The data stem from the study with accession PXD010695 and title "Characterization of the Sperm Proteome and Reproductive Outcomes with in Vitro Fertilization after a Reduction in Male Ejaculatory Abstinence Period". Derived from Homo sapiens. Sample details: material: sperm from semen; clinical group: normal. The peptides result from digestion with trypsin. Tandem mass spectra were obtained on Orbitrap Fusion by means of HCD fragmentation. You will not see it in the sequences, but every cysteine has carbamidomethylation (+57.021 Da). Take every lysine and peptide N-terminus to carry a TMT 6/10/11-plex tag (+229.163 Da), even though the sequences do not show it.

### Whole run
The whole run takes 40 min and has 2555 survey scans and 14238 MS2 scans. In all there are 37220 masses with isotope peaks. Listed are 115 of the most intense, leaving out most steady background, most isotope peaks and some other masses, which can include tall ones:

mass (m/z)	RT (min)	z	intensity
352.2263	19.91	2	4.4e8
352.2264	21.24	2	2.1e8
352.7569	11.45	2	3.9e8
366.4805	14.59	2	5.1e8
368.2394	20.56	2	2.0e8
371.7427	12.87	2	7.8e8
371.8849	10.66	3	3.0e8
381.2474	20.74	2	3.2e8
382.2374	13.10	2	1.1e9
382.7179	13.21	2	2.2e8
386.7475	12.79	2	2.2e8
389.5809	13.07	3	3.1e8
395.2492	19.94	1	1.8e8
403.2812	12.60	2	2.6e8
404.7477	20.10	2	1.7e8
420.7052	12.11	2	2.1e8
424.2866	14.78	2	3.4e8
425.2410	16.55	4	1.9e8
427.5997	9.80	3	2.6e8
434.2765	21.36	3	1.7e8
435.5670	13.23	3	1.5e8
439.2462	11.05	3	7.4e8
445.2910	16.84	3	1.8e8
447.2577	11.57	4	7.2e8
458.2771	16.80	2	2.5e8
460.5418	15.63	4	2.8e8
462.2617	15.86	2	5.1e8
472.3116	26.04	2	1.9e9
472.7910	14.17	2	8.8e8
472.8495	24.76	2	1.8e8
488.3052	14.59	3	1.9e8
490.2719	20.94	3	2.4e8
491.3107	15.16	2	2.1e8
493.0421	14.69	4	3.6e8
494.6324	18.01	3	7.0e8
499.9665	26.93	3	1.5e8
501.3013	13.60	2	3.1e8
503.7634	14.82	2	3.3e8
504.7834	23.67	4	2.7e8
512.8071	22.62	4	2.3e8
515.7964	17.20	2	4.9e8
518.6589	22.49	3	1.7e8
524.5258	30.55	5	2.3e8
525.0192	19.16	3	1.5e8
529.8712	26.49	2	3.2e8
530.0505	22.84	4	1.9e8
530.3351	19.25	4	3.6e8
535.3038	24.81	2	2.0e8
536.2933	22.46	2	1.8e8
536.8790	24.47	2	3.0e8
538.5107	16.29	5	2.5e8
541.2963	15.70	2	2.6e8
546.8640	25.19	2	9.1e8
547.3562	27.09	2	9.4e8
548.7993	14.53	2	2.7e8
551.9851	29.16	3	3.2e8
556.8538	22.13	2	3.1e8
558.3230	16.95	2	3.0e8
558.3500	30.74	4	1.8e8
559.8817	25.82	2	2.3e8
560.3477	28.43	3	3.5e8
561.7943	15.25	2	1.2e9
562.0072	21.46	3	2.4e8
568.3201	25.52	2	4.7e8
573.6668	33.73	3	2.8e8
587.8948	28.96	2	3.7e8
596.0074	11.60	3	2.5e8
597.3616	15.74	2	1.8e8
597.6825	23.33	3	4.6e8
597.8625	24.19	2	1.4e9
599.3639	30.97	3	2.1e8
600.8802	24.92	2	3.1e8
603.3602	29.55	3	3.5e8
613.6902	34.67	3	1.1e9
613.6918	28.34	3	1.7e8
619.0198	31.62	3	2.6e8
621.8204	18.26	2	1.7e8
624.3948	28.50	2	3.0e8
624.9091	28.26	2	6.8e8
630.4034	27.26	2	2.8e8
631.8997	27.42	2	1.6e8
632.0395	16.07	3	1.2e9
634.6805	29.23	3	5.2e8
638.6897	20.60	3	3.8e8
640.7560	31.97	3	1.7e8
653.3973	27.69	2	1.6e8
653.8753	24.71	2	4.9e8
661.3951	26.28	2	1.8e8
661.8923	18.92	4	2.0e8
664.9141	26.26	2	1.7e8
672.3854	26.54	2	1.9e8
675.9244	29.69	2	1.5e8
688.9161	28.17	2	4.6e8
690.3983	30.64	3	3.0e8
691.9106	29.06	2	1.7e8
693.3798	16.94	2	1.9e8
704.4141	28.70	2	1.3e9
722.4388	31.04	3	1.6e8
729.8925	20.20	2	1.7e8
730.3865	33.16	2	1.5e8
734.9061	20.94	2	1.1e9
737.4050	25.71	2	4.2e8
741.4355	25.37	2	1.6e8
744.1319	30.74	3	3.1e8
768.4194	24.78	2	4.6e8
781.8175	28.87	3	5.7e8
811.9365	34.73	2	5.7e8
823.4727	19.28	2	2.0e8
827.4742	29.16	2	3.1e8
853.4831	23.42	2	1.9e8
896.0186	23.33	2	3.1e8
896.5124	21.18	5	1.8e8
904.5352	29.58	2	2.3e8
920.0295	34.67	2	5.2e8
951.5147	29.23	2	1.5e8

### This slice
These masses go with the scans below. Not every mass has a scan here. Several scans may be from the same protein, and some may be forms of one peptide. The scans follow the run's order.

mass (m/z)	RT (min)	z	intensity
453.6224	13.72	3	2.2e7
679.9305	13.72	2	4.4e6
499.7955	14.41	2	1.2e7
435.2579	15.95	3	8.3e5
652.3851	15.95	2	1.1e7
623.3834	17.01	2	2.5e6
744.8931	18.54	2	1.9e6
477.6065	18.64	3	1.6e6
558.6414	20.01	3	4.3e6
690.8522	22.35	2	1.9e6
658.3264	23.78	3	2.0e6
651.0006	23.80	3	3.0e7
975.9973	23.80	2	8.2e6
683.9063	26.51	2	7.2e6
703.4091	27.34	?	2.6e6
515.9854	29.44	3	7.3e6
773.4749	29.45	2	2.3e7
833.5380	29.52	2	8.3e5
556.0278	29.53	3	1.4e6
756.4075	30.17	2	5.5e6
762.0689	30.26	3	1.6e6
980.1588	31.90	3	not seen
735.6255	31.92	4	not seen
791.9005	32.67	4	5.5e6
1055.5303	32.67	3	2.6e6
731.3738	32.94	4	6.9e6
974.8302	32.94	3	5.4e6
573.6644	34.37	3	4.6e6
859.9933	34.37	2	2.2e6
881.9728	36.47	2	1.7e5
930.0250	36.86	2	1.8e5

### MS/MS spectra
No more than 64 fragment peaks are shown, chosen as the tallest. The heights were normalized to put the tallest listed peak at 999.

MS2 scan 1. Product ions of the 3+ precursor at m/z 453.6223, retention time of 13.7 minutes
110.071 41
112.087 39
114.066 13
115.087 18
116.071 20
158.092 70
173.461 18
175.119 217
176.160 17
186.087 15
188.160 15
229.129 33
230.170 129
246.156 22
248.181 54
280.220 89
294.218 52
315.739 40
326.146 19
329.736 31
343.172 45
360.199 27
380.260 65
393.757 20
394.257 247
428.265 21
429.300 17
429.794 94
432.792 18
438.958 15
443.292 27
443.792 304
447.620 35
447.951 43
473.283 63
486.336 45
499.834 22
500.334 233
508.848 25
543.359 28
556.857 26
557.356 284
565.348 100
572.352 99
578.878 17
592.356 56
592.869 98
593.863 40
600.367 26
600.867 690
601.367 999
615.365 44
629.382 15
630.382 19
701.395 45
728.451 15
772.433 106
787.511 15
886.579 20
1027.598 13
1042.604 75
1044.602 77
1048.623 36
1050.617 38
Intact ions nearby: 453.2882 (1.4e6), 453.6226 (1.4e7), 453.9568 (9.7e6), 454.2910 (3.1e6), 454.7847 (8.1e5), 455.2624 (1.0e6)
Putative IDs:
  KAEVINAR (0.99)
Protein: Glutathione hydrolase 1 proenzyme (GGT1, P19440) (or a close relative)
Identified fragments:
y(1)+ 175.12
y(2)+ 246.16
y(3)+ 360.20
y(4)+ 473.28
y(5)+ 572.35
y(6)+ 701.40
y(7)+ 772.43
b(1)++ 294.22
b(2)++ 329.74
b(3)+ 787.51
b(3)++ 394.26
b(4)+ 886.58
b(4)++ 443.79
b(5)++ 500.33
b(6)++ 557.36
b(7)++ 592.87
y(1)-NH3+ 158.09
y(2)-NH3+ 229.13
y(3)-NH3+ 343.17
precursor-H2O+++ 447.62
precursor-NH3+++ 447.95
imm. R-NH3 112.09
cleaved tag 230.17

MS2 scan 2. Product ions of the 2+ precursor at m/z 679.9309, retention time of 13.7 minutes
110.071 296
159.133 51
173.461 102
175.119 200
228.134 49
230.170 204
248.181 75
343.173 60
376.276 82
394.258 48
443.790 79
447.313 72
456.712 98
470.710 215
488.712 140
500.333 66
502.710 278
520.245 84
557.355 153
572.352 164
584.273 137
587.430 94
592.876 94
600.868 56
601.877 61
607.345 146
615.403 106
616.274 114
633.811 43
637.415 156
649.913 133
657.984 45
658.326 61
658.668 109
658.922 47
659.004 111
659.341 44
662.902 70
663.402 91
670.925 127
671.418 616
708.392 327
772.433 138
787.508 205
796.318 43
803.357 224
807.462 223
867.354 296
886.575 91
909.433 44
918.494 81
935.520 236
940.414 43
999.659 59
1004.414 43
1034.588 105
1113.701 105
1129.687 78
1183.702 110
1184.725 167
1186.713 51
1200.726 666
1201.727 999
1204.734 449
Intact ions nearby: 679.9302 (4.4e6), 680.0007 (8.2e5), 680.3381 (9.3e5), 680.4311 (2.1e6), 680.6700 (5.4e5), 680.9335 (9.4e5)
The same neutral mass as scan 1, at another charge and at about the same time. Recurring here: scan 1's b(4)+, b(4)++, b(5)++, b(6)++, b(7)++, y(1)+, y(5)+ and y(7)+.
Putative IDs:
  KAEVINAR (0.99)
Protein: Glutathione hydrolase 1 proenzyme (GGT1, P19440) (or a close relative)
Identified fragments:
y(1)+ 175.12
y(5)+ 572.35
y(7)+ 772.43
b(1)+ 587.43
b(3)+ 787.51
b(4)+ 886.58
b(4)++ 443.79
b(5)+ 999.66
b(5)++ 500.33
b(6)+ 1113.70
b(6)++ 557.36
b(7)++ 592.88
y(3)-NH3+ 343.17
precursor-H2O++ 670.93
precursor-NH3++ 671.42
cleaved tag 230.17
Looks chimeric with: M[Oxidation]DCSGAHVQVTCAK (3+, m/z 680.00): y(1)+ 376.28, y(2)+ 447.31, y(3)+ 607.35, y(4)+ 708.39, b(5)+ 796.32, y(5)+ 807.46, b(6)+ 867.35, y(6)+ 935.52, b(7)+ 1004.41, y(7)+ 1034.59

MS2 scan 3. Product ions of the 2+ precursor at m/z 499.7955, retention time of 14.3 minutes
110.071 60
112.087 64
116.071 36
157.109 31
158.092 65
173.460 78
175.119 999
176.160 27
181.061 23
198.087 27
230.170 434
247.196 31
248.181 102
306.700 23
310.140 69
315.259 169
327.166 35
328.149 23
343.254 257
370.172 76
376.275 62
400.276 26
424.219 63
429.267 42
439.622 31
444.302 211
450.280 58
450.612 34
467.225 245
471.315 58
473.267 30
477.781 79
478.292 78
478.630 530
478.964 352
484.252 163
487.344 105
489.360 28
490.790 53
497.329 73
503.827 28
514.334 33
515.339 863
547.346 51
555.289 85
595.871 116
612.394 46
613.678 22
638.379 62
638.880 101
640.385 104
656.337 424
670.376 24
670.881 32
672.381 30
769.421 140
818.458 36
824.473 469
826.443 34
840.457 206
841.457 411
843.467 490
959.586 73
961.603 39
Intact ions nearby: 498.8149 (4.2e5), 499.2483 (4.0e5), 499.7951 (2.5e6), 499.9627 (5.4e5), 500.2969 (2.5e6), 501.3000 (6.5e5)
Putative IDs:
  ITAPPDR (0.99)
Protein: Actin-related protein T2 (ACTRT2, Q8TDY3)
Identified fragments:
y(1)+ 175.12
y(4)+ 484.25
y(5)+ 555.29
y(6)+ 656.34
b(1)+ 343.25
b(2)+ 444.30
b(3)+ 515.34
b(4)+ 612.39
b(6)+ 824.47
y(1)-H2O+ 157.11
y(1)-NH3+ 158.09
y(3)-NH3+ 370.17
y(4)-NH3+ 467.23
b(3)-H2O+ 497.33
a(1)+ 315.26
a(3)+ 487.34
precursor-H2O++ 490.79
internal PPD 310.14
imm. R-NH3 112.09
cleaved tag 230.17

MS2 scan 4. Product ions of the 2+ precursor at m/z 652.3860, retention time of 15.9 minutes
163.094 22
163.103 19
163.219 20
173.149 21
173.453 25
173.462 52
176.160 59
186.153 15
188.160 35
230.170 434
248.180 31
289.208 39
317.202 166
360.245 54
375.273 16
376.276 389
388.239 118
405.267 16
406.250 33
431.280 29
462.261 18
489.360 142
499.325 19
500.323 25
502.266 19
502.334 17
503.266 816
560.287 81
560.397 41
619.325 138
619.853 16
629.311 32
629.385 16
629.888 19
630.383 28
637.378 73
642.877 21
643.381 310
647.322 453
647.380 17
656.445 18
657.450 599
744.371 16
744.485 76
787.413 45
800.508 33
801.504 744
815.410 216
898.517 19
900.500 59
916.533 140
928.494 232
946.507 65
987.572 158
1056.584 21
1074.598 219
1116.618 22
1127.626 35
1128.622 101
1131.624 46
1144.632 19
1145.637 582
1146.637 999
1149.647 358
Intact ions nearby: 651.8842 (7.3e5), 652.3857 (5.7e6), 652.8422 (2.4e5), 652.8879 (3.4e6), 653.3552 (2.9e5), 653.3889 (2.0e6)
Putative IDs:
  SADGSPALK (0.99)
Protein: Glutathione synthetase (GSS, P48637)
Identified fragments:
y(1)+ 376.28
y(2)+ 489.36
y(3)+ 560.40
y(4)+ 657.45
y(5)+ 744.49
y(6)+ 801.50
y(7)+ 916.53
y(8)+ 987.57
b(1)+ 317.20
b(2)+ 388.24
b(3)+ 503.27
b(4)+ 560.29
b(5)+ 647.32
b(6)+ 744.37
b(7)+ 815.41
b(8)+ 928.49
y(7)-H2O+ 898.52
b(5)-H2O+ 629.31
a(1)+ 289.21
a(2)+ 360.25
a(5)+ 619.33
a(7)+ 787.41
a(8)+ 900.50
precursor-H2O++ 643.38
cleaved tag 230.17

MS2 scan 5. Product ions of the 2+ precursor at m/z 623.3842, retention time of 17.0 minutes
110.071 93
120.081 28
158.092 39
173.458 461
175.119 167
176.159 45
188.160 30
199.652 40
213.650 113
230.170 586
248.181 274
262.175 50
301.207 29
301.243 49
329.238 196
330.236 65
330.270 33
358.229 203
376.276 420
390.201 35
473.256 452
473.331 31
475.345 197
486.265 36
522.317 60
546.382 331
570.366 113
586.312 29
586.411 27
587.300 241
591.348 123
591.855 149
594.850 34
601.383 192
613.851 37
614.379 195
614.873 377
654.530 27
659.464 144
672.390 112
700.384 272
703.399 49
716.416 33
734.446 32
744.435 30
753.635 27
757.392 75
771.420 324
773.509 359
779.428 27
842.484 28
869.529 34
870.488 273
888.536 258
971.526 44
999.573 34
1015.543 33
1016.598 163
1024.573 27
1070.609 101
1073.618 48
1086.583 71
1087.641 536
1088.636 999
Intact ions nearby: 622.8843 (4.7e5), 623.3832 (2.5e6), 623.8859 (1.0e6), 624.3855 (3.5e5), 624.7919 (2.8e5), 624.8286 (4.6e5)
Putative IDs:
  QDNIAVK (0.99)
Protein: AP-3 complex subunit delta-1 (AP3D1, O14617)
Identified fragments:
y(1)+ 376.28
y(2)+ 475.35
y(3)+ 546.38
y(4)+ 659.46
y(4)++ 330.24
y(5)+ 773.51
y(6)+ 888.54
b(1)+ 358.23
b(2)+ 473.26
b(3)+ 587.30
b(4)+ 700.38
b(5)+ 771.42
b(6)+ 870.49
a(4)+ 672.39
precursor-H2O++ 614.38
precursor-NH3++ 614.87
cleaved tag 230.17

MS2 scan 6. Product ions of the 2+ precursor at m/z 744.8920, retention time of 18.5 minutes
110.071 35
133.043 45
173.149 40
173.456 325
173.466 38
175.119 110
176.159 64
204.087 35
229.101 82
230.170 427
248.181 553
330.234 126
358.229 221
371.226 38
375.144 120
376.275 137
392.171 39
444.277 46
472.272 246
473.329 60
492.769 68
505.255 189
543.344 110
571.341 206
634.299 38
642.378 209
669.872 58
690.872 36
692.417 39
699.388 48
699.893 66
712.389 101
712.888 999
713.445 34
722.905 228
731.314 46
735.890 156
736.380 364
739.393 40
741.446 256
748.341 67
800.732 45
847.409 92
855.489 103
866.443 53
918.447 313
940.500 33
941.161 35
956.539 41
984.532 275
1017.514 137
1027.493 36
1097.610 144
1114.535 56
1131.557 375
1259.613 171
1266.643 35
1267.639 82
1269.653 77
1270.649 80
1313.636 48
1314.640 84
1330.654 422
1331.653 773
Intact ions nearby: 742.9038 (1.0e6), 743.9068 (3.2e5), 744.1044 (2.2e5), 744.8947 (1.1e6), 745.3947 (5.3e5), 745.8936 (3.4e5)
Putative IDs:
  QNVAVNELCGR (0.99)
Protein: Zyxin (ZYX, Q15942)
Identified fragments:
y(1)+ 175.12
y(3)+ 392.17
y(4)+ 505.26
y(5)+ 634.30
y(6)+ 748.34
y(7)+ 847.41
y(8)+ 918.45
y(9)+ 1017.51
y(10)+ 1131.56
b(1)+ 358.23
b(2)+ 472.27
b(3)+ 571.34
b(4)+ 642.38
b(5)+ 741.45
b(6)+ 855.49
b(7)+ 984.53
b(8)+ 1097.61
y(3)-NH3+ 375.14
y(6)-NH3+ 731.31
y(10)-NH3+ 1114.54
a(1)+ 330.23
a(2)+ 444.28
a(3)+ 543.34
a(7)+ 956.54
precursor-H2O++ 735.89
precursor-NH3++ 736.38
imm. C(cam) 133.04
cleaved tag 230.17

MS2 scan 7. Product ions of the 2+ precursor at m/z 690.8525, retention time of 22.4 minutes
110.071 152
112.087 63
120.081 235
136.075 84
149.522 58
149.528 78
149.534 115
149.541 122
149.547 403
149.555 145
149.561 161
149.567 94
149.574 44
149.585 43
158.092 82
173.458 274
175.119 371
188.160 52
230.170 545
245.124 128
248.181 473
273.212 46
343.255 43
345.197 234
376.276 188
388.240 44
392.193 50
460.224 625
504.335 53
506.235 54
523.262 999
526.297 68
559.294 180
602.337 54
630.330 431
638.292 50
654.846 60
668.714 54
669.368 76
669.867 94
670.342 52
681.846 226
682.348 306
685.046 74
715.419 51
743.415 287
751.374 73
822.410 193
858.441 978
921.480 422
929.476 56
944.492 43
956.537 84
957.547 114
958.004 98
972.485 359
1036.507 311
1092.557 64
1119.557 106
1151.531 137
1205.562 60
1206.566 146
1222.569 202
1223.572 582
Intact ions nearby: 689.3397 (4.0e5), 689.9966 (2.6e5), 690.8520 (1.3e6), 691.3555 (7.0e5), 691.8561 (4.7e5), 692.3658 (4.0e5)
Putative IDs:
  DDVALN[Deamidated]NFSR (0.99)
Protein: Ferritin, mitochondrial (FTMT, Q8N4E7)
Identified fragments:
y(1)+ 175.12
y(4)+ 523.26
y(5)+ 638.29
y(6)+ 751.37
y(7)+ 822.41
y(8)+ 921.48
y(9)+ 1036.51
b(1)+ 345.20
b(2)+ 460.22
b(3)+ 559.29
b(4)+ 630.33
b(5)+ 743.42
b(6)+ 858.44
b(7)+ 972.49
b(8)+ 1119.56
y(1)-NH3+ 158.09
y(2)-NH3+ 245.12
y(3)-NH3+ 392.19
y(4)-NH3+ 506.24
a(4)+ 602.34
a(5)+ 715.42
a(7)+ 944.49
precursor-H2O++ 681.85
imm. R-NH3 112.09
imm. F 120.08
cleaved tag 230.17
precursor-H2O++ isotope 682.35

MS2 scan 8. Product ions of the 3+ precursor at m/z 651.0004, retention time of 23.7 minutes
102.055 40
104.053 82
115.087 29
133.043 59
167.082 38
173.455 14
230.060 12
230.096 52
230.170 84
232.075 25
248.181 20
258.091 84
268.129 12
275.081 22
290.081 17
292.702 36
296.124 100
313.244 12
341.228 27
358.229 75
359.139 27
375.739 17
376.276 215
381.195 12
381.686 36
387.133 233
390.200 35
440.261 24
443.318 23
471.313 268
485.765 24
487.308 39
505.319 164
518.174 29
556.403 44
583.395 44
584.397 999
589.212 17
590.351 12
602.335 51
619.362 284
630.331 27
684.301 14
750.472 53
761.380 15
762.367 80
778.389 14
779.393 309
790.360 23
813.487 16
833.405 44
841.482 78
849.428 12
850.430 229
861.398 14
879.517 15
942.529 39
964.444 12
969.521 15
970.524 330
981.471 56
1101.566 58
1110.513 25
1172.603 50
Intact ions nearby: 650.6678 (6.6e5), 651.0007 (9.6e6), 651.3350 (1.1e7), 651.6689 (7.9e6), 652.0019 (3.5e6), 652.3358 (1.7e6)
Putative IDs:
  QLLPCEMACNEK (0.99)
Protein: N-acetylneuraminate-9-phosphate synthase (NANS, Q9NR45)
Identified fragments:
y(1)+ 376.28
y(2)+ 505.32
y(3)+ 619.36
y(4)+ 779.39
y(4)++ 390.20
y(5)+ 850.43
y(6)+ 981.47
y(7)+ 1110.51
y(9)++ 684.30
b(1)+ 358.23
b(2)+ 471.31
b(3)+ 584.40
b(5)+ 841.48
b(6)+ 970.52
b(7)+ 1101.57
b(8)+ 1172.60
y(2)-H2O+ 487.31
y(3)-NH3+ 602.34
y(4)-H2O+ 761.38
y(4)-NH3+ 762.37
y(4)-H2O++ 381.20
y(4)-NH3++ 381.69
y(5)-NH3+ 833.41
y(6)-NH3+ 964.44
a(2)+ 443.32
a(3)+ 556.40
a(5)+ 813.49
a(6)+ 942.53
internal PC-CO 230.10
internal AC 232.08
internal PC 258.09
internal CN 275.08
internal CE 290.08
internal PCE 387.13
internal PCEM 518.17
internal PCEMA 589.21
imm. E 102.06
imm. M 104.05
imm. C(cam) 133.04
cleaved tag 230.17

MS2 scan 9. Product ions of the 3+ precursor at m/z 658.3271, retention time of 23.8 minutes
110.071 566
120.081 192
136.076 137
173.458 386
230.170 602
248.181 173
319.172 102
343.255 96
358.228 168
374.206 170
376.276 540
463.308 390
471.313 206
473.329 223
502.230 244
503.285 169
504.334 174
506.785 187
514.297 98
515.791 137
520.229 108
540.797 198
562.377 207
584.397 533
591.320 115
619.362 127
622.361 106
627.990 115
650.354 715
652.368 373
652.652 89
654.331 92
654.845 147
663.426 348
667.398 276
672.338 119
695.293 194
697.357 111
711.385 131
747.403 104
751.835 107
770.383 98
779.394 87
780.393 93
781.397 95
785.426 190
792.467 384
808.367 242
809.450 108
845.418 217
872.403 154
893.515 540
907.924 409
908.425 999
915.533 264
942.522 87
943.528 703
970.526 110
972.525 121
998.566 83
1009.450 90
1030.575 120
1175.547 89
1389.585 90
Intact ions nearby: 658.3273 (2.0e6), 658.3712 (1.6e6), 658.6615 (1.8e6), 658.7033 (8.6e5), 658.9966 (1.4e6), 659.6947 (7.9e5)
Putative IDs: unidentified

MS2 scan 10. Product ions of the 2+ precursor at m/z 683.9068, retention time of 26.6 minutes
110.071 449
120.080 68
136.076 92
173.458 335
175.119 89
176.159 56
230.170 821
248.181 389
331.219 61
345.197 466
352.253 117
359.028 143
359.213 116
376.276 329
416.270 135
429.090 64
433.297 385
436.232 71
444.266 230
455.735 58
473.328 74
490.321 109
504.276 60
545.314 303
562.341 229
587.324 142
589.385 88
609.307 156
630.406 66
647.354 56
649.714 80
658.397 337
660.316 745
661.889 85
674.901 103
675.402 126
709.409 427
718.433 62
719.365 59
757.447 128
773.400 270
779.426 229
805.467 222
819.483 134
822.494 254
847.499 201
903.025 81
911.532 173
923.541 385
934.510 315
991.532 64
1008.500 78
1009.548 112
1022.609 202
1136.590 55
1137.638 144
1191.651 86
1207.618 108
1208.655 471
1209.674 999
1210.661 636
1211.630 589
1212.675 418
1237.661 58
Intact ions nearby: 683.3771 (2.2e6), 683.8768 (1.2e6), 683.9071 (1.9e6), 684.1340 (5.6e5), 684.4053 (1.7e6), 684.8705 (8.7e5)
Putative IDs:
  DVTLFEGK (0.99)
Protein: Queuosine 5'-phosphate N-glycosylase/hydrolase (QNG1, Q5T6V5)
Identified fragments:
y(1)+ 376.28
y(2)+ 433.30
y(3)+ 562.34
y(4)+ 709.41
y(5)+ 822.49
y(6)+ 923.54
y(7)+ 1022.61
b(1)+ 345.20
b(2)+ 444.27
b(3)+ 545.31
b(4)+ 658.40
b(5)+ 805.47
b(6)+ 934.51
b(7)+ 991.53
a(2)+ 416.27
a(4)+ 630.41
precursor-H2O++ 674.90
imm. F 120.08
cleaved tag 230.17
precursor-H2O++ isotope 675.40

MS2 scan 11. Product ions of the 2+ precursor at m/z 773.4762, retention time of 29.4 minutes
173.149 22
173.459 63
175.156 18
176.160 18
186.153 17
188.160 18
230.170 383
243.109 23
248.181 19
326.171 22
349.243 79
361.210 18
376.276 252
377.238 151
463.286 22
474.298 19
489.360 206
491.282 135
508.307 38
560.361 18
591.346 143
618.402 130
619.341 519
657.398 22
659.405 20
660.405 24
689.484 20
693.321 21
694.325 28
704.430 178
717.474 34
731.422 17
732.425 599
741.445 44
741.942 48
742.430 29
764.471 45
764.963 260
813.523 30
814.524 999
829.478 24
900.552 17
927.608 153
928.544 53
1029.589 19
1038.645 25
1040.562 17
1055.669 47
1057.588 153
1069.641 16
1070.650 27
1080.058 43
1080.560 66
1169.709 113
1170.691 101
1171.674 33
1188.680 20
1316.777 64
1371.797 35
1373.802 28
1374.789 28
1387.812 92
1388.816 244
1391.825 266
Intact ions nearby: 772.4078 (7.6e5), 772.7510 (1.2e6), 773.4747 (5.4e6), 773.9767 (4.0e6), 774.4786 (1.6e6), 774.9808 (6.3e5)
Putative IDs:
  FNQLPVELK (0.99)
Protein: Palmitoyl-protein thioesterase ABHD10, mitochondrial (ABHD10, Q9NUJ1)
Identified fragments:
y(1)+ 376.28
y(2)+ 489.36
y(3)+ 618.40
y(4)+ 717.47
y(5)+ 814.52
y(6)+ 927.61
y(7)+ 1055.67
y(8)+ 1169.71
b(1)+ 377.24
b(2)+ 491.28
b(3)+ 619.34
b(4)+ 732.43
b(5)+ 829.48
b(6)+ 928.54
b(7)+ 1057.59
y(7)-NH3+ 1038.65
b(7)-NH3+ 1040.56
a(1)+ 349.24
a(2)+ 463.29
a(3)+ 591.35
a(4)+ 704.43
a(6)+ 900.55
a(7)+ 1029.59
precursor-H2O++ 764.47
precursor-NH3++ 764.96
internal NQ 243.11
internal PVE 326.17
cleaved tag 230.17

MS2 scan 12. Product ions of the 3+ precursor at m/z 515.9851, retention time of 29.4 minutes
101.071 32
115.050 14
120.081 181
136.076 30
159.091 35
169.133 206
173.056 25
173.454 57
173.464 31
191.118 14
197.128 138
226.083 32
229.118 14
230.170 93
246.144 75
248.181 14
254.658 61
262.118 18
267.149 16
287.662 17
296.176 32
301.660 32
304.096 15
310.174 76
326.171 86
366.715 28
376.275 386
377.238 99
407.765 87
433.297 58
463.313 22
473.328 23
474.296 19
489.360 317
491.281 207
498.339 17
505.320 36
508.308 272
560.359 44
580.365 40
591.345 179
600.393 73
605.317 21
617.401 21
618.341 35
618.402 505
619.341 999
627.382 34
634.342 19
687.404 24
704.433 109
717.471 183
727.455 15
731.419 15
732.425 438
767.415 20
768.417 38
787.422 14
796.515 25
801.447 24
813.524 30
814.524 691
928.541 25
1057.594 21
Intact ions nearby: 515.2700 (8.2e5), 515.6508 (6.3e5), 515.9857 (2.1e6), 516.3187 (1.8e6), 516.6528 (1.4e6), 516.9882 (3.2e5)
Same neutral mass as scan 11, in a different charge state and at about the same time. The peaks in common include that scan's b(4)+, b(6)+, b(7)+, y(1)+, y(2)+, y(3)+, y(4)+ and y(5)+.
Putative IDs:
  FNQLPVELK (0.99)
Protein: Palmitoyl-protein thioesterase ABHD10, mitochondrial (ABHD10, Q9NUJ1)
Identified fragments:
y(1)+ 376.28
y(2)+ 489.36
y(3)+ 618.40
y(4)+ 717.47
y(5)+ 814.52
y(5)++ 407.77
b(1)+ 377.24
b(2)+ 491.28
b(3)+ 619.34
b(4)+ 732.43
b(6)+ 928.54
b(7)+ 1057.59
y(3)-H2O+ 600.39
y(5)-H2O+ 796.52
a(3)+ 591.35
a(4)+ 704.43
internal PV-CO 169.13
internal PV 197.13
internal VE 229.12
internal PVE 326.17
imm. Q 101.07
imm. F 120.08
cleaved tag 230.17

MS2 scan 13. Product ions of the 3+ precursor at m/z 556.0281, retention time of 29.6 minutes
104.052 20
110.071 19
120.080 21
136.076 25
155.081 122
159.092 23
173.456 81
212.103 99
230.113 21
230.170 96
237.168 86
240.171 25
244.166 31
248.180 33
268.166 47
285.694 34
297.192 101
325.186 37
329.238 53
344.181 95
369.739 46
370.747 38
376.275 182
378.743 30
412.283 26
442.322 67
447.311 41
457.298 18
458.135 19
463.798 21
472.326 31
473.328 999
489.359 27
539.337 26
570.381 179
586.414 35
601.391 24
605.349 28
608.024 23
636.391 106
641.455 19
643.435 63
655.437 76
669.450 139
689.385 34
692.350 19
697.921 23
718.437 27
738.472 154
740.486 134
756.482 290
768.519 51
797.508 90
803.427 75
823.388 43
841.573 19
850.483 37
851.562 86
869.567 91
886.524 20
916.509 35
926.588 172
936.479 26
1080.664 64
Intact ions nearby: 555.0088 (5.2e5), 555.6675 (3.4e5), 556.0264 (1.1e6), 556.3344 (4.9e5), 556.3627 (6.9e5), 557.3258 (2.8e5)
Putative IDs:
  VLQVSIGPGLPK (0.99)
Protein: Unconventional myosin-Ie (MYO1E, Q12965)
Identified fragments:
y(1)+ 376.28
y(2)+ 473.33
y(2)++ 237.17
y(3)+ 586.41
y(4)+ 643.44
y(5)+ 740.49
y(5)++ 370.75
y(6)+ 797.51
b(1)+ 329.24
b(2)+ 442.32
b(3)+ 570.38
b(4)+ 669.45
b(5)+ 756.48
b(6)+ 869.57
b(7)+ 926.59
b(9)+ 1080.66
b(5)-H2O+ 738.47
b(6)-H2O+ 851.56
a(4)+ 641.46
a(6)+ 841.57
internal GP 155.08
internal GPG 212.10
internal IGP 268.17
internal IGPG 325.19
cleaved tag 230.17

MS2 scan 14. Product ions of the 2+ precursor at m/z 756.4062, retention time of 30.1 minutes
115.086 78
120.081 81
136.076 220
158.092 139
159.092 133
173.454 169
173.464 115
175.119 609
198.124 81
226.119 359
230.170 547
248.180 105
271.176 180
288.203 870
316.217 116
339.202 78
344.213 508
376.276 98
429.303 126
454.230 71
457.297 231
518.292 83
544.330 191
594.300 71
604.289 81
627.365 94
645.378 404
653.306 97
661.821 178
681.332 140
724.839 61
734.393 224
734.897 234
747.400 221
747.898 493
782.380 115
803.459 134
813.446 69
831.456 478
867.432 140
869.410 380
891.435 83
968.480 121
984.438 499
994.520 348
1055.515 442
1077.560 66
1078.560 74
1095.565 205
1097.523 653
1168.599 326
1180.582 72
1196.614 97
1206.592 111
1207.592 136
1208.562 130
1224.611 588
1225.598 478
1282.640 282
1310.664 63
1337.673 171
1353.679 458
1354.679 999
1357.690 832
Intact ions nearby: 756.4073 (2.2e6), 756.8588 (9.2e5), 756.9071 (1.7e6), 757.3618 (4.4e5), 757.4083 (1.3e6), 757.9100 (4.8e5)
Putative IDs:
  NLSTWYTELR (0.99)
Protein: Rab-like protein 2A (RABL2A, Q9UBK7) (or a close relative)
Identified fragments:
y(1)+ 175.12
y(2)+ 288.20
y(4)+ 518.29
y(6)+ 867.43
y(7)+ 968.48
y(8)+ 1055.52
y(9)+ 1168.60
b(1)+ 344.21
b(2)+ 457.30
b(3)+ 544.33
b(4)+ 645.38
b(5)+ 831.46
b(6)+ 994.52
b(7)+ 1095.57
b(8)+ 1224.61
y(1)-NH3+ 158.09
y(2)-NH3+ 271.18
b(4)-H2O+ 627.37
b(5)-H2O+ 813.45
b(7)-H2O+ 1077.56
b(8)-H2O+ 1206.59
b(8)-NH3+ 1207.59
a(1)+ 316.22
a(2)+ 429.30
a(5)+ 803.46
a(8)+ 1196.61
precursor-H2O++ 747.40
precursor-NH3++ 747.90
imm. Y 136.08
imm. W 159.09
cleaved tag 230.17
b(7)-H2O+ isotope 1078.56

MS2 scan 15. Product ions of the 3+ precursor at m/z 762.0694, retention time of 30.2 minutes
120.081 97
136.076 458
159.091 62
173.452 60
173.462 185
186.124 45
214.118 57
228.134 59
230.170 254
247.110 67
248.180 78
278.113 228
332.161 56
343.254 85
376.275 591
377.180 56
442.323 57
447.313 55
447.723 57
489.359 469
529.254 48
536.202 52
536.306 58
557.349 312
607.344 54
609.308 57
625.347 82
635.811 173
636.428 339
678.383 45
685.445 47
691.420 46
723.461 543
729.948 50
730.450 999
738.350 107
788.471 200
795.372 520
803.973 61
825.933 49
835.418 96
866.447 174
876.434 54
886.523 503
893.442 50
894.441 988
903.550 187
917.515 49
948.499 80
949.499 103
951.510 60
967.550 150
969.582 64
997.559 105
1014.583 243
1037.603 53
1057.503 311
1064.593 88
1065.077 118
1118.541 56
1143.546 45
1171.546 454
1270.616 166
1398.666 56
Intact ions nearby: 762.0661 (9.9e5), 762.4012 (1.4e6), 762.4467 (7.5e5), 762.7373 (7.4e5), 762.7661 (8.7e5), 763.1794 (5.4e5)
Putative IDs:
  YSEEGVYNVQYSFIK (0.99)
Protein: Palmitoyl-protein thioesterase ABHD10, mitochondrial (ABHD10, Q9NUJ1)
Identified fragments:
y(1)+ 376.28
y(2)+ 489.36
y(3)+ 636.43
y(4)+ 723.46
y(5)+ 886.52
y(6)+ 1014.58
b(3)+ 609.31
b(4)+ 738.35
b(5)+ 795.37
b(6)+ 894.44
b(7)+ 1057.50
b(8)+ 1171.55
b(9)+ 1270.62
b(10)+ 1398.67
y(6)-NH3+ 997.56
b(6)-H2O+ 876.43
a(6)+ 866.45
a(8)+ 1143.55
internal NV-CO 186.12
internal NV 214.12
internal VQ 228.13
internal YN 278.11
internal VYN 377.18
imm. F 120.08
imm. Y 136.08
cleaved tag 230.17

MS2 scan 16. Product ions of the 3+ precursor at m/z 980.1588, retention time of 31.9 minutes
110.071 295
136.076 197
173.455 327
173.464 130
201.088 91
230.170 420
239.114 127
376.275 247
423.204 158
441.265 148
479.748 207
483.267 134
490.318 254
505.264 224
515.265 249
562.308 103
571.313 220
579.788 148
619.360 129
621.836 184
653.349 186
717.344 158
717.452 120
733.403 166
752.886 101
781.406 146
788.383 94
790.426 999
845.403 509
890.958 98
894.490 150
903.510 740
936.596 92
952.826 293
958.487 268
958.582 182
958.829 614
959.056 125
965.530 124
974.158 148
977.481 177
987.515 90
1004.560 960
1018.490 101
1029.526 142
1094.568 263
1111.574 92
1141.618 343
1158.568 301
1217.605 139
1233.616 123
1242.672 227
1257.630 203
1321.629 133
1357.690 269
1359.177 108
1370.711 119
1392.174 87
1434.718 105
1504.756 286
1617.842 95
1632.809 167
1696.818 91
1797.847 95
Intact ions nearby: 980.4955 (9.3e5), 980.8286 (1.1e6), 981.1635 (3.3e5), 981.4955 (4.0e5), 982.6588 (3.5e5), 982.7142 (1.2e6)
Putative IDs:
  M[Oxidation]GAPDAGLAEYLFDTHTLGNENK (0.99)
Protein: Ferritin, mitochondrial (FTMT, Q8N4E7)
Identified fragments:
y(1)+ 376.28
y(2)+ 490.32
y(3)+ 619.36
y(4)+ 733.40
y(5)+ 790.43
y(6)+ 903.51
y(7)+ 1004.56
y(8)+ 1141.62
y(8)++ 571.31
y(9)+ 1242.67
y(9)++ 621.84
y(10)+ 1357.69
y(11)+ 1504.76
y(11)++ 752.89
y(12)+ 1617.84
y(13)++ 890.96
y(18)++ 1111.57
y(20)++ 1217.61
b(3)+ 505.26
b(5)+ 717.34
b(6)+ 788.38
b(7)+ 845.40
b(8)+ 958.49
b(9)+ 1029.53
b(10)+ 1158.57
b(11)+ 1321.63
b(12)+ 1434.72
b(14)+ 1696.82
b(15)+ 1797.85
b(17)++ 1018.49
y(8)-H2O++ 562.31
b(3)-CH4SO+ 441.27
b(5)-CH4SO+ 653.35
b(7)-CH4SO+ 781.41
b(8)-CH4SO+ 894.49
b(9)-CH4SO+ 965.53
b(10)-CH4SO+ 1094.57
b(11)-CH4SO+ 1257.63
b(12)-CH4SO+ 1370.71
b(14)-CH4SO+ 1632.81
precursor-CH4SO+++ 958.83
precursor-H2O+++ 974.16
internal AE 201.09
internal TH 239.11
imm. H 110.07
imm. Y 136.08
cleaved tag 230.17

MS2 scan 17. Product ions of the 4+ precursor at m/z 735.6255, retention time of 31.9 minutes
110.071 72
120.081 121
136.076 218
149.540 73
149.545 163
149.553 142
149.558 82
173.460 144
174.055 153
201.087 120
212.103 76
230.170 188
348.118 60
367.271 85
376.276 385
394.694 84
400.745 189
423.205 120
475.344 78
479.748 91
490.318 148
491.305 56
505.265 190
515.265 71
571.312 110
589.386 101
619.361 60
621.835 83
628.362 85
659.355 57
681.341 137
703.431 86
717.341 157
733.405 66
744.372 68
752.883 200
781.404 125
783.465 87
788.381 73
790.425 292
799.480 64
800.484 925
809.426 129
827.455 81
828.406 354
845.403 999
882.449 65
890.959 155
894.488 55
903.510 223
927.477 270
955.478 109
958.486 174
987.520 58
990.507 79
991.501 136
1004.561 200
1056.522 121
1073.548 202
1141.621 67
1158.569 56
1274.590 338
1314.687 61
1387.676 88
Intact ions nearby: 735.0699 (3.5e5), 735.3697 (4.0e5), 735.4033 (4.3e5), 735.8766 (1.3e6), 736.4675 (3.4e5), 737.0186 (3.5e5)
Putative IDs:
  M[Oxidation]GAPDAGLAEYLFDTHTLGNENK via the M+1 peak (0.99)
Protein: Ferritin, mitochondrial (FTMT, Q8N4E7)
Identified fragments:
y(1)+ 376.28
y(2)+ 490.32
y(3)+ 619.36
y(4)+ 733.41
y(5)+ 790.43
y(6)+ 903.51
y(7)+ 1004.56
y(8)+ 1141.62
y(8)++ 571.31
y(9)++ 621.84
y(11)++ 752.88
y(12)++ 809.43
y(13)++ 890.96
y(14)++ 955.48
b(3)+ 505.27
b(5)+ 717.34
b(6)+ 788.38
b(7)+ 845.40
b(8)+ 958.49
b(10)+ 1158.57
y(11)-NH3++ 744.37
y(13)-NH3++ 882.45
b(7)-CH4SO+ 781.40
b(8)-CH4SO+ 894.49
internal AE 201.09
imm. H 110.07
imm. F 120.08
imm. Y 136.08
cleaved tag 230.17

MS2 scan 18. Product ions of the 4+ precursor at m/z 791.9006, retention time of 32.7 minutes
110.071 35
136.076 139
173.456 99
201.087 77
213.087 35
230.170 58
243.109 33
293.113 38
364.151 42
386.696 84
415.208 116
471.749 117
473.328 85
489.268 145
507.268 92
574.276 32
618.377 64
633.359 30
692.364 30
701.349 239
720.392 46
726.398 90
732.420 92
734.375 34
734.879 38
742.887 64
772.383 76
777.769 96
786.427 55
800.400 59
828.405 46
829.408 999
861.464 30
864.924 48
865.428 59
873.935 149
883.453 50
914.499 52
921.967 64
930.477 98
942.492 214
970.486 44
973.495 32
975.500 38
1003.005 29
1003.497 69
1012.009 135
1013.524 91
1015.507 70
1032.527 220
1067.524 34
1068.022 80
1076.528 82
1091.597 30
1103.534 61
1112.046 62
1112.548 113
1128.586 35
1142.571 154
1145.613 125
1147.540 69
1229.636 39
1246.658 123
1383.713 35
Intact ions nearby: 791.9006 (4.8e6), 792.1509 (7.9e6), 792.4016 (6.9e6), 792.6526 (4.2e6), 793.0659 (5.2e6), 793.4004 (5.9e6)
Putative IDs:
  MGAPDAGLAEYLFDTHTLGNENKQN (0.99)
Protein: Ferritin, mitochondrial (FTMT, Q8N4E7)
Identified fragments:
y(3)+ 618.38
y(4)+ 732.42
y(5)+ 861.46
y(6)+ 975.50
y(7)+ 1032.53
y(8)+ 1145.61
y(9)+ 1246.66
y(10)+ 1383.71
y(10)++ 692.36
y(11)++ 742.89
y(12)++ 800.40
y(13)++ 873.94
y(14)++ 930.48
y(15)++ 1012.01
y(16)++ 1076.53
y(17)++ 1112.05
b(3)+ 489.27
b(5)+ 701.35
b(6)+ 772.38
b(7)+ 829.41
b(8)+ 942.49
b(9)+ 1013.52
b(10)+ 1142.57
y(2)-H2O+ 243.11
y(7)-NH3+ 1015.51
y(8)-NH3+ 1128.59
y(9)-NH3+ 1229.64
y(11)-NH3++ 734.38
y(13)-H2O++ 864.92
y(13)-NH3++ 865.43
y(14)-NH3++ 921.97
y(15)-H2O++ 1003.01
y(15)-NH3++ 1003.50
y(16)-H2O++ 1067.52
y(16)-NH3++ 1068.02
y(17)-NH3++ 1103.53
a(8)+ 914.50
internal AE 201.09
internal PD 213.09
internal EY 293.11
internal AEY 364.15
imm. H 110.07
imm. Y 136.08
cleaved tag 230.17
y(11)-NH3++ isotope 734.88
y(17)++ isotope 1112.55

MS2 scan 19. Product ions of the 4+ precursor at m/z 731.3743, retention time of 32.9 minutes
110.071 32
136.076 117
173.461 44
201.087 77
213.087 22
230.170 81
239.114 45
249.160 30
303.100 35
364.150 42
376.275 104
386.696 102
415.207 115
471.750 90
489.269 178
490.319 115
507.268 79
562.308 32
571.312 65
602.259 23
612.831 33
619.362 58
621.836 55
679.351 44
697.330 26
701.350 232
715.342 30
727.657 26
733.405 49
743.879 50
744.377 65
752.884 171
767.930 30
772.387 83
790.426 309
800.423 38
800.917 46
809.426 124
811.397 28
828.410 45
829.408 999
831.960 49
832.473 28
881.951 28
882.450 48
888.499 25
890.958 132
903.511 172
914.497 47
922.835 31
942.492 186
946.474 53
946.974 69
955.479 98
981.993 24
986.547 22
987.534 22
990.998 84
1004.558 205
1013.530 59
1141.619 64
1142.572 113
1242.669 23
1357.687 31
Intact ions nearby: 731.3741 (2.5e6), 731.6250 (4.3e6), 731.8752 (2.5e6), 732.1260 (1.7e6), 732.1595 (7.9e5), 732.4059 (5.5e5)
Against scan 16, the neutral mass is about 15.99 Da lighter. Shared peaks include scan 16's y(7)+, y(8)+, y(8)++, y(9)+, y(9)++, y(10)+, y(11)++ and y(13)++. Moved by the same mass: that scan's b(3)+ to 489.27, b(5)+ to 701.35, b(6)+ to 772.39, b(7)+ to 829.41, b(8)+ to 942.49.
Putative IDs:
  MGAPDAGLAEYLFDTHTLGNENK (0.99)
Protein: Ferritin, mitochondrial (FTMT, Q8N4E7)
Identified fragments:
y(1)+ 376.28
y(2)+ 490.32
y(3)+ 619.36
y(4)+ 733.41
y(5)+ 790.43
y(6)+ 903.51
y(7)+ 1004.56
y(8)+ 1141.62
y(8)++ 571.31
y(9)+ 1242.67
y(9)++ 621.84
y(10)+ 1357.69
y(10)++ 679.35
y(11)++ 752.88
y(12)++ 809.43
y(13)++ 890.96
y(14)++ 955.48
y(15)++ 991.00
b(3)+ 489.27
b(5)+ 701.35
b(6)+ 772.39
b(7)+ 829.41
b(8)+ 942.49
b(9)+ 1013.53
b(10)+ 1142.57
y(7)-H2O+ 986.55
y(7)-NH3+ 987.53
y(8)-H2O++ 562.31
y(9)-H2O++ 612.83
y(11)-H2O++ 743.88
y(11)-NH3++ 744.38
y(12)-H2O++ 800.42
y(12)-NH3++ 800.92
y(13)-H2O++ 881.95
y(13)-NH3++ 882.45
y(14)-H2O++ 946.47
y(14)-NH3++ 946.97
y(15)-H2O++ 981.99
b(7)-H2O+ 811.40
a(8)+ 914.50
internal AE 201.09
internal PD 213.09
internal TH 239.11
internal AEY 364.15
imm. H 110.07
imm. Y 136.08
cleaved tag 230.17

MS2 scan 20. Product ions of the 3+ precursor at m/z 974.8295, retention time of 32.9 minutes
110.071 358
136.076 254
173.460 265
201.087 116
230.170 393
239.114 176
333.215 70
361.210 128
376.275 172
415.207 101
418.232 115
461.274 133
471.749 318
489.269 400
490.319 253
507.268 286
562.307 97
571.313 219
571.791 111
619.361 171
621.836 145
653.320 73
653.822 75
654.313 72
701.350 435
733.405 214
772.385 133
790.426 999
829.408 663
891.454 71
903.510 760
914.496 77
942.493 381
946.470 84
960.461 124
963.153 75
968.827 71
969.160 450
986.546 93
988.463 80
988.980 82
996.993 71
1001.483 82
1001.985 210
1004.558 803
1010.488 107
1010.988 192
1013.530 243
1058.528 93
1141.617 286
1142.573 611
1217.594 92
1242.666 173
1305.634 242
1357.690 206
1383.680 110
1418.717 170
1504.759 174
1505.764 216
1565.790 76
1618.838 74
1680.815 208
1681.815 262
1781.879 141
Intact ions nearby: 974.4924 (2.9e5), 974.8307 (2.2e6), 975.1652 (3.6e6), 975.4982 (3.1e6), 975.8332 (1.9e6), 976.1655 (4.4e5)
The same neutral mass as scan 19, at another charge and at about the same time. Recurring here: scan 19's y(5)+, y(6)+, y(7)+, y(8)+, y(8)++, y(9)+, y(9)++ and y(10)+.
Putative IDs:
  MGAPDAGLAEYLFDTHTLGNENK (0.99)
Protein: Ferritin, mitochondrial (FTMT, Q8N4E7)
Identified fragments:
y(1)+ 376.28
y(2)+ 490.32
y(3)+ 619.36
y(4)+ 733.41
y(5)+ 790.43
y(6)+ 903.51
y(7)+ 1004.56
y(8)+ 1141.62
y(8)++ 571.31
y(9)+ 1242.67
y(9)++ 621.84
y(10)+ 1357.69
y(11)+ 1504.76
b(1)+ 361.21
b(2)+ 418.23
b(3)+ 489.27
b(5)+ 701.35
b(6)+ 772.39
b(7)+ 829.41
b(8)+ 942.49
b(9)+ 1013.53
b(10)+ 1142.57
b(11)+ 1305.63
b(12)+ 1418.72
b(13)+ 1565.79
b(14)+ 1680.82
b(17)++ 1010.49
y(7)-H2O+ 986.55
y(8)-H2O++ 562.31
y(14)-H2O++ 946.47
b(17)-H2O++ 1001.48
a(1)+ 333.22
a(3)+ 461.27
a(8)+ 914.50
precursor-H2O+++ 968.83
precursor-NH3+++ 969.16
internal AE 201.09
internal TH 239.11
imm. H 110.07
imm. Y 136.08
cleaved tag 230.17
b(17)++ isotope 1010.99
y(11)+ isotope 1505.76
b(14)+ isotope 1681.82

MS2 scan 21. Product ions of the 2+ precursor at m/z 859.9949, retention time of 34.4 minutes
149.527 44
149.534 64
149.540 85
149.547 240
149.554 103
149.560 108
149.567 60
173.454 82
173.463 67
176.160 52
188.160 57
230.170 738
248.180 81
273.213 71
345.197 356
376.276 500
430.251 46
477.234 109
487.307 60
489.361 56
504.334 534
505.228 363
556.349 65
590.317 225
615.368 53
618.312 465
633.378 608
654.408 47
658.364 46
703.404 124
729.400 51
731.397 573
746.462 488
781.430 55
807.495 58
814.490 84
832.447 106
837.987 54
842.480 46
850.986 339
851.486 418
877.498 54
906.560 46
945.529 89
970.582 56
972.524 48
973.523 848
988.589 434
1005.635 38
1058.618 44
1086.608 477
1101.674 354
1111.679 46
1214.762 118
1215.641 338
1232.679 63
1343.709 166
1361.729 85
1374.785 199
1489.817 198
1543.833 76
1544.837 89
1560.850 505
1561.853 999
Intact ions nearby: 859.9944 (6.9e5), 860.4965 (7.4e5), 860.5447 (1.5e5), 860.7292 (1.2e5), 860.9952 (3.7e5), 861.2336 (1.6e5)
Putative IDs:
  DCLLELIEQK (0.95)
Protein: Queuosine 5'-phosphate N-glycosylase/hydrolase (QNG1, Q5T6V5)
Identified fragments:
y(1)+ 376.28
y(2)+ 504.33
y(3)+ 633.38
y(4)+ 746.46
y(6)+ 988.59
y(7)+ 1101.67
y(8)+ 1214.76
y(9)+ 1374.79
b(1)+ 345.20
b(2)+ 505.23
b(3)+ 618.31
b(4)+ 731.40
b(6)+ 973.52
b(7)+ 1086.61
b(8)+ 1215.64
b(9)+ 1343.71
y(2)-NH3+ 487.31
y(3)-H2O+ 615.37
y(6)-H2O+ 970.58
a(2)+ 477.23
a(3)+ 590.32
a(4)+ 703.40
a(6)+ 945.53
a(7)+ 1058.62
precursor-H2O++ 850.99
precursor-NH3++ 851.49
cleaved tag 230.17
Looks chimeric with: AEVEAIMEQLK (2+, m/z 859.99): b(2)+ 430.25, y(2)+ 489.36, b(4)+ 658.36, b(5)+ 729.40, b(6)+ 842.48, y(5)+ 877.50

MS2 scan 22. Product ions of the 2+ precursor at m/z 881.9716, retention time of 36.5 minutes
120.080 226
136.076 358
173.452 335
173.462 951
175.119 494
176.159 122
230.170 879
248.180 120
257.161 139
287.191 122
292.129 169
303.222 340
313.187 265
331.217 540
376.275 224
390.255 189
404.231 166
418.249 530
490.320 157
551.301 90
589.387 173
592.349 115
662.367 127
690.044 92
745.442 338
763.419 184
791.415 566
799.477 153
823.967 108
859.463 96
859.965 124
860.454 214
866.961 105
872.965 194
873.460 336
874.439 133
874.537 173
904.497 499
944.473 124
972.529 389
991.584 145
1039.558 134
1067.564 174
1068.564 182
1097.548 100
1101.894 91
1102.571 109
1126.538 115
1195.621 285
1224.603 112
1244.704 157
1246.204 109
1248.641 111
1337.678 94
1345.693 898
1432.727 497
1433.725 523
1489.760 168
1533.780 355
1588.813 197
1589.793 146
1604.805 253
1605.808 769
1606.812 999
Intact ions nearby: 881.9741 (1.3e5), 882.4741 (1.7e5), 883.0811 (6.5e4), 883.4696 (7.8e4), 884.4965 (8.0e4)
Putative IDs:
  TSPFELYQFFVR (0.99)
Protein: Tyrosine--tRNA ligase, mitochondrial (YARS2, Q9Y2Z4)
Identified fragments:
y(1)+ 175.12
y(7)+ 972.53
y(9)+ 1248.64
y(10)+ 1345.69
y(11)+ 1432.73
b(1)+ 331.22
b(2)+ 418.25
b(4)+ 662.37
b(5)+ 791.42
b(6)+ 904.50
b(7)+ 1067.56
b(8)+ 1195.62
b(10)+ 1489.76
b(11)+ 1588.81
y(2)-NH3+ 257.16
y(3)-NH3+ 404.23
a(1)+ 303.22
a(2)+ 390.26
a(5)+ 763.42
precursor-H2O++ 872.97
precursor-NH3++ 873.46
internal YQ 292.13
imm. F 120.08
imm. Y 136.08
cleaved tag 230.17
b(7)+ isotope 1068.56
y(11)+ isotope 1433.73

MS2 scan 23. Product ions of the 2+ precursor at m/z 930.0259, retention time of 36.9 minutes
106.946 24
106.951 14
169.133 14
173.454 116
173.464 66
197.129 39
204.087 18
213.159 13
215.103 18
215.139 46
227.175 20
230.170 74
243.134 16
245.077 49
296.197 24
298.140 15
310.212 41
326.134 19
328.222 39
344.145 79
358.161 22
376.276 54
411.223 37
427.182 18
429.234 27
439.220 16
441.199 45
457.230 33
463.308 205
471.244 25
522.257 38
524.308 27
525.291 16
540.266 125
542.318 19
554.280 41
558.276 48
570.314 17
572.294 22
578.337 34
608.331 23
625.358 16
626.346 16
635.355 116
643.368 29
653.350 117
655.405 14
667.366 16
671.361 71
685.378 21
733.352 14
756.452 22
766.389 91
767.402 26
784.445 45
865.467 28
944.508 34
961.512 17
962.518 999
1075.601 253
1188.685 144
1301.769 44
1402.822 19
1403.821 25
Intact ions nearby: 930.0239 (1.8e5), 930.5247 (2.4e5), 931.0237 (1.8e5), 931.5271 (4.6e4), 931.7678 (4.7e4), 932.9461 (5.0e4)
Putative IDs: no peptide assigned

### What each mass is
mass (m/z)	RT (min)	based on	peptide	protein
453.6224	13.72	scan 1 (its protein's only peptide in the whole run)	KAEVINAR	GGT1 (or a close relative) (rests on one peptide)
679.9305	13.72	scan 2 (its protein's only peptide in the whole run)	KAEVINAR	GGT1 (or a close relative) (rests on one peptide)
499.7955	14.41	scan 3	ITAPPDR	ACTRT2
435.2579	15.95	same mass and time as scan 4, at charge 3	SADGSPALK	GSS
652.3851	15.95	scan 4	SADGSPALK	GSS
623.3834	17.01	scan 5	QDNIAVK	AP3D1
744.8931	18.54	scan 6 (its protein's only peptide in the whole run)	QNVAVNELCGR	ZYX (rests on one peptide)
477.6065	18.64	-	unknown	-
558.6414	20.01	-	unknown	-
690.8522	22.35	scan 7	DDVALN[Deamidated]NFSR	FTMT
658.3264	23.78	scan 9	unknown	-
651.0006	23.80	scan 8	QLLPCEMACNEK	NANS
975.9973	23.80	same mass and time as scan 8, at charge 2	QLLPCEMACNEK	NANS
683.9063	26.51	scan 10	DVTLFEGK	QNG1
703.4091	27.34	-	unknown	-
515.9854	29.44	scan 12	FNQLPVELK	ABHD10
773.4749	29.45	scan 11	FNQLPVELK	ABHD10
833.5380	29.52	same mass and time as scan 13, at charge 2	VLQVSIGPGLPK	MYO1E
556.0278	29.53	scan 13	VLQVSIGPGLPK	MYO1E
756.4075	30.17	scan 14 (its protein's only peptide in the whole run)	NLSTWYTELR	RABL2A (or a close relative) (rests on one peptide)
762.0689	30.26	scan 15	YSEEGVYNVQYSFIK	ABHD10
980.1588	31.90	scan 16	M[Oxidation]GAPDAGLAEYLFDTHTLGNENK	FTMT
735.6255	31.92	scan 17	M[Oxidation]GAPDAGLAEYLFDTHTLGNENK via the M+1 peak	FTMT
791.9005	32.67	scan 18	MGAPDAGLAEYLFDTHTLGNENKQN	FTMT
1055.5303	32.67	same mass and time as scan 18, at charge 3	MGAPDAGLAEYLFDTHTLGNENKQN	FTMT
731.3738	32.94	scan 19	MGAPDAGLAEYLFDTHTLGNENK	FTMT
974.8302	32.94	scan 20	MGAPDAGLAEYLFDTHTLGNENK	FTMT
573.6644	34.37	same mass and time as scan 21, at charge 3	DCLLELIEQK	QNG1
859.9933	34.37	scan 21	DCLLELIEQK	QNG1
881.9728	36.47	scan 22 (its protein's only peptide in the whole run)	TSPFELYQFFVR	YARS2 (rests on one peptide)
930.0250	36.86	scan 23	unknown	-

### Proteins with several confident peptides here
- Scans 7, 16, 17, 18, 19 and 20: 3 peptides of Ferritin, mitochondrial (FTMT, Q8N4E7). These scans cover residues 104-113 and 218-242 of its 242 residues.
- Scans 10 and 21: 2 peptides of Queuosine 5'-phosphate N-glycosylase/hydrolase (QNG1, Q5T6V5). These scans cover residues 194-201 and 291-300 of its 341 residues.
- Scans 11, 12 and 15: 2 peptides of Palmitoyl-protein thioesterase ABHD10, mitochondrial (ABHD10, Q9NUJ1). These scans cover residues 186-194 and 209-223 of its 306 residues.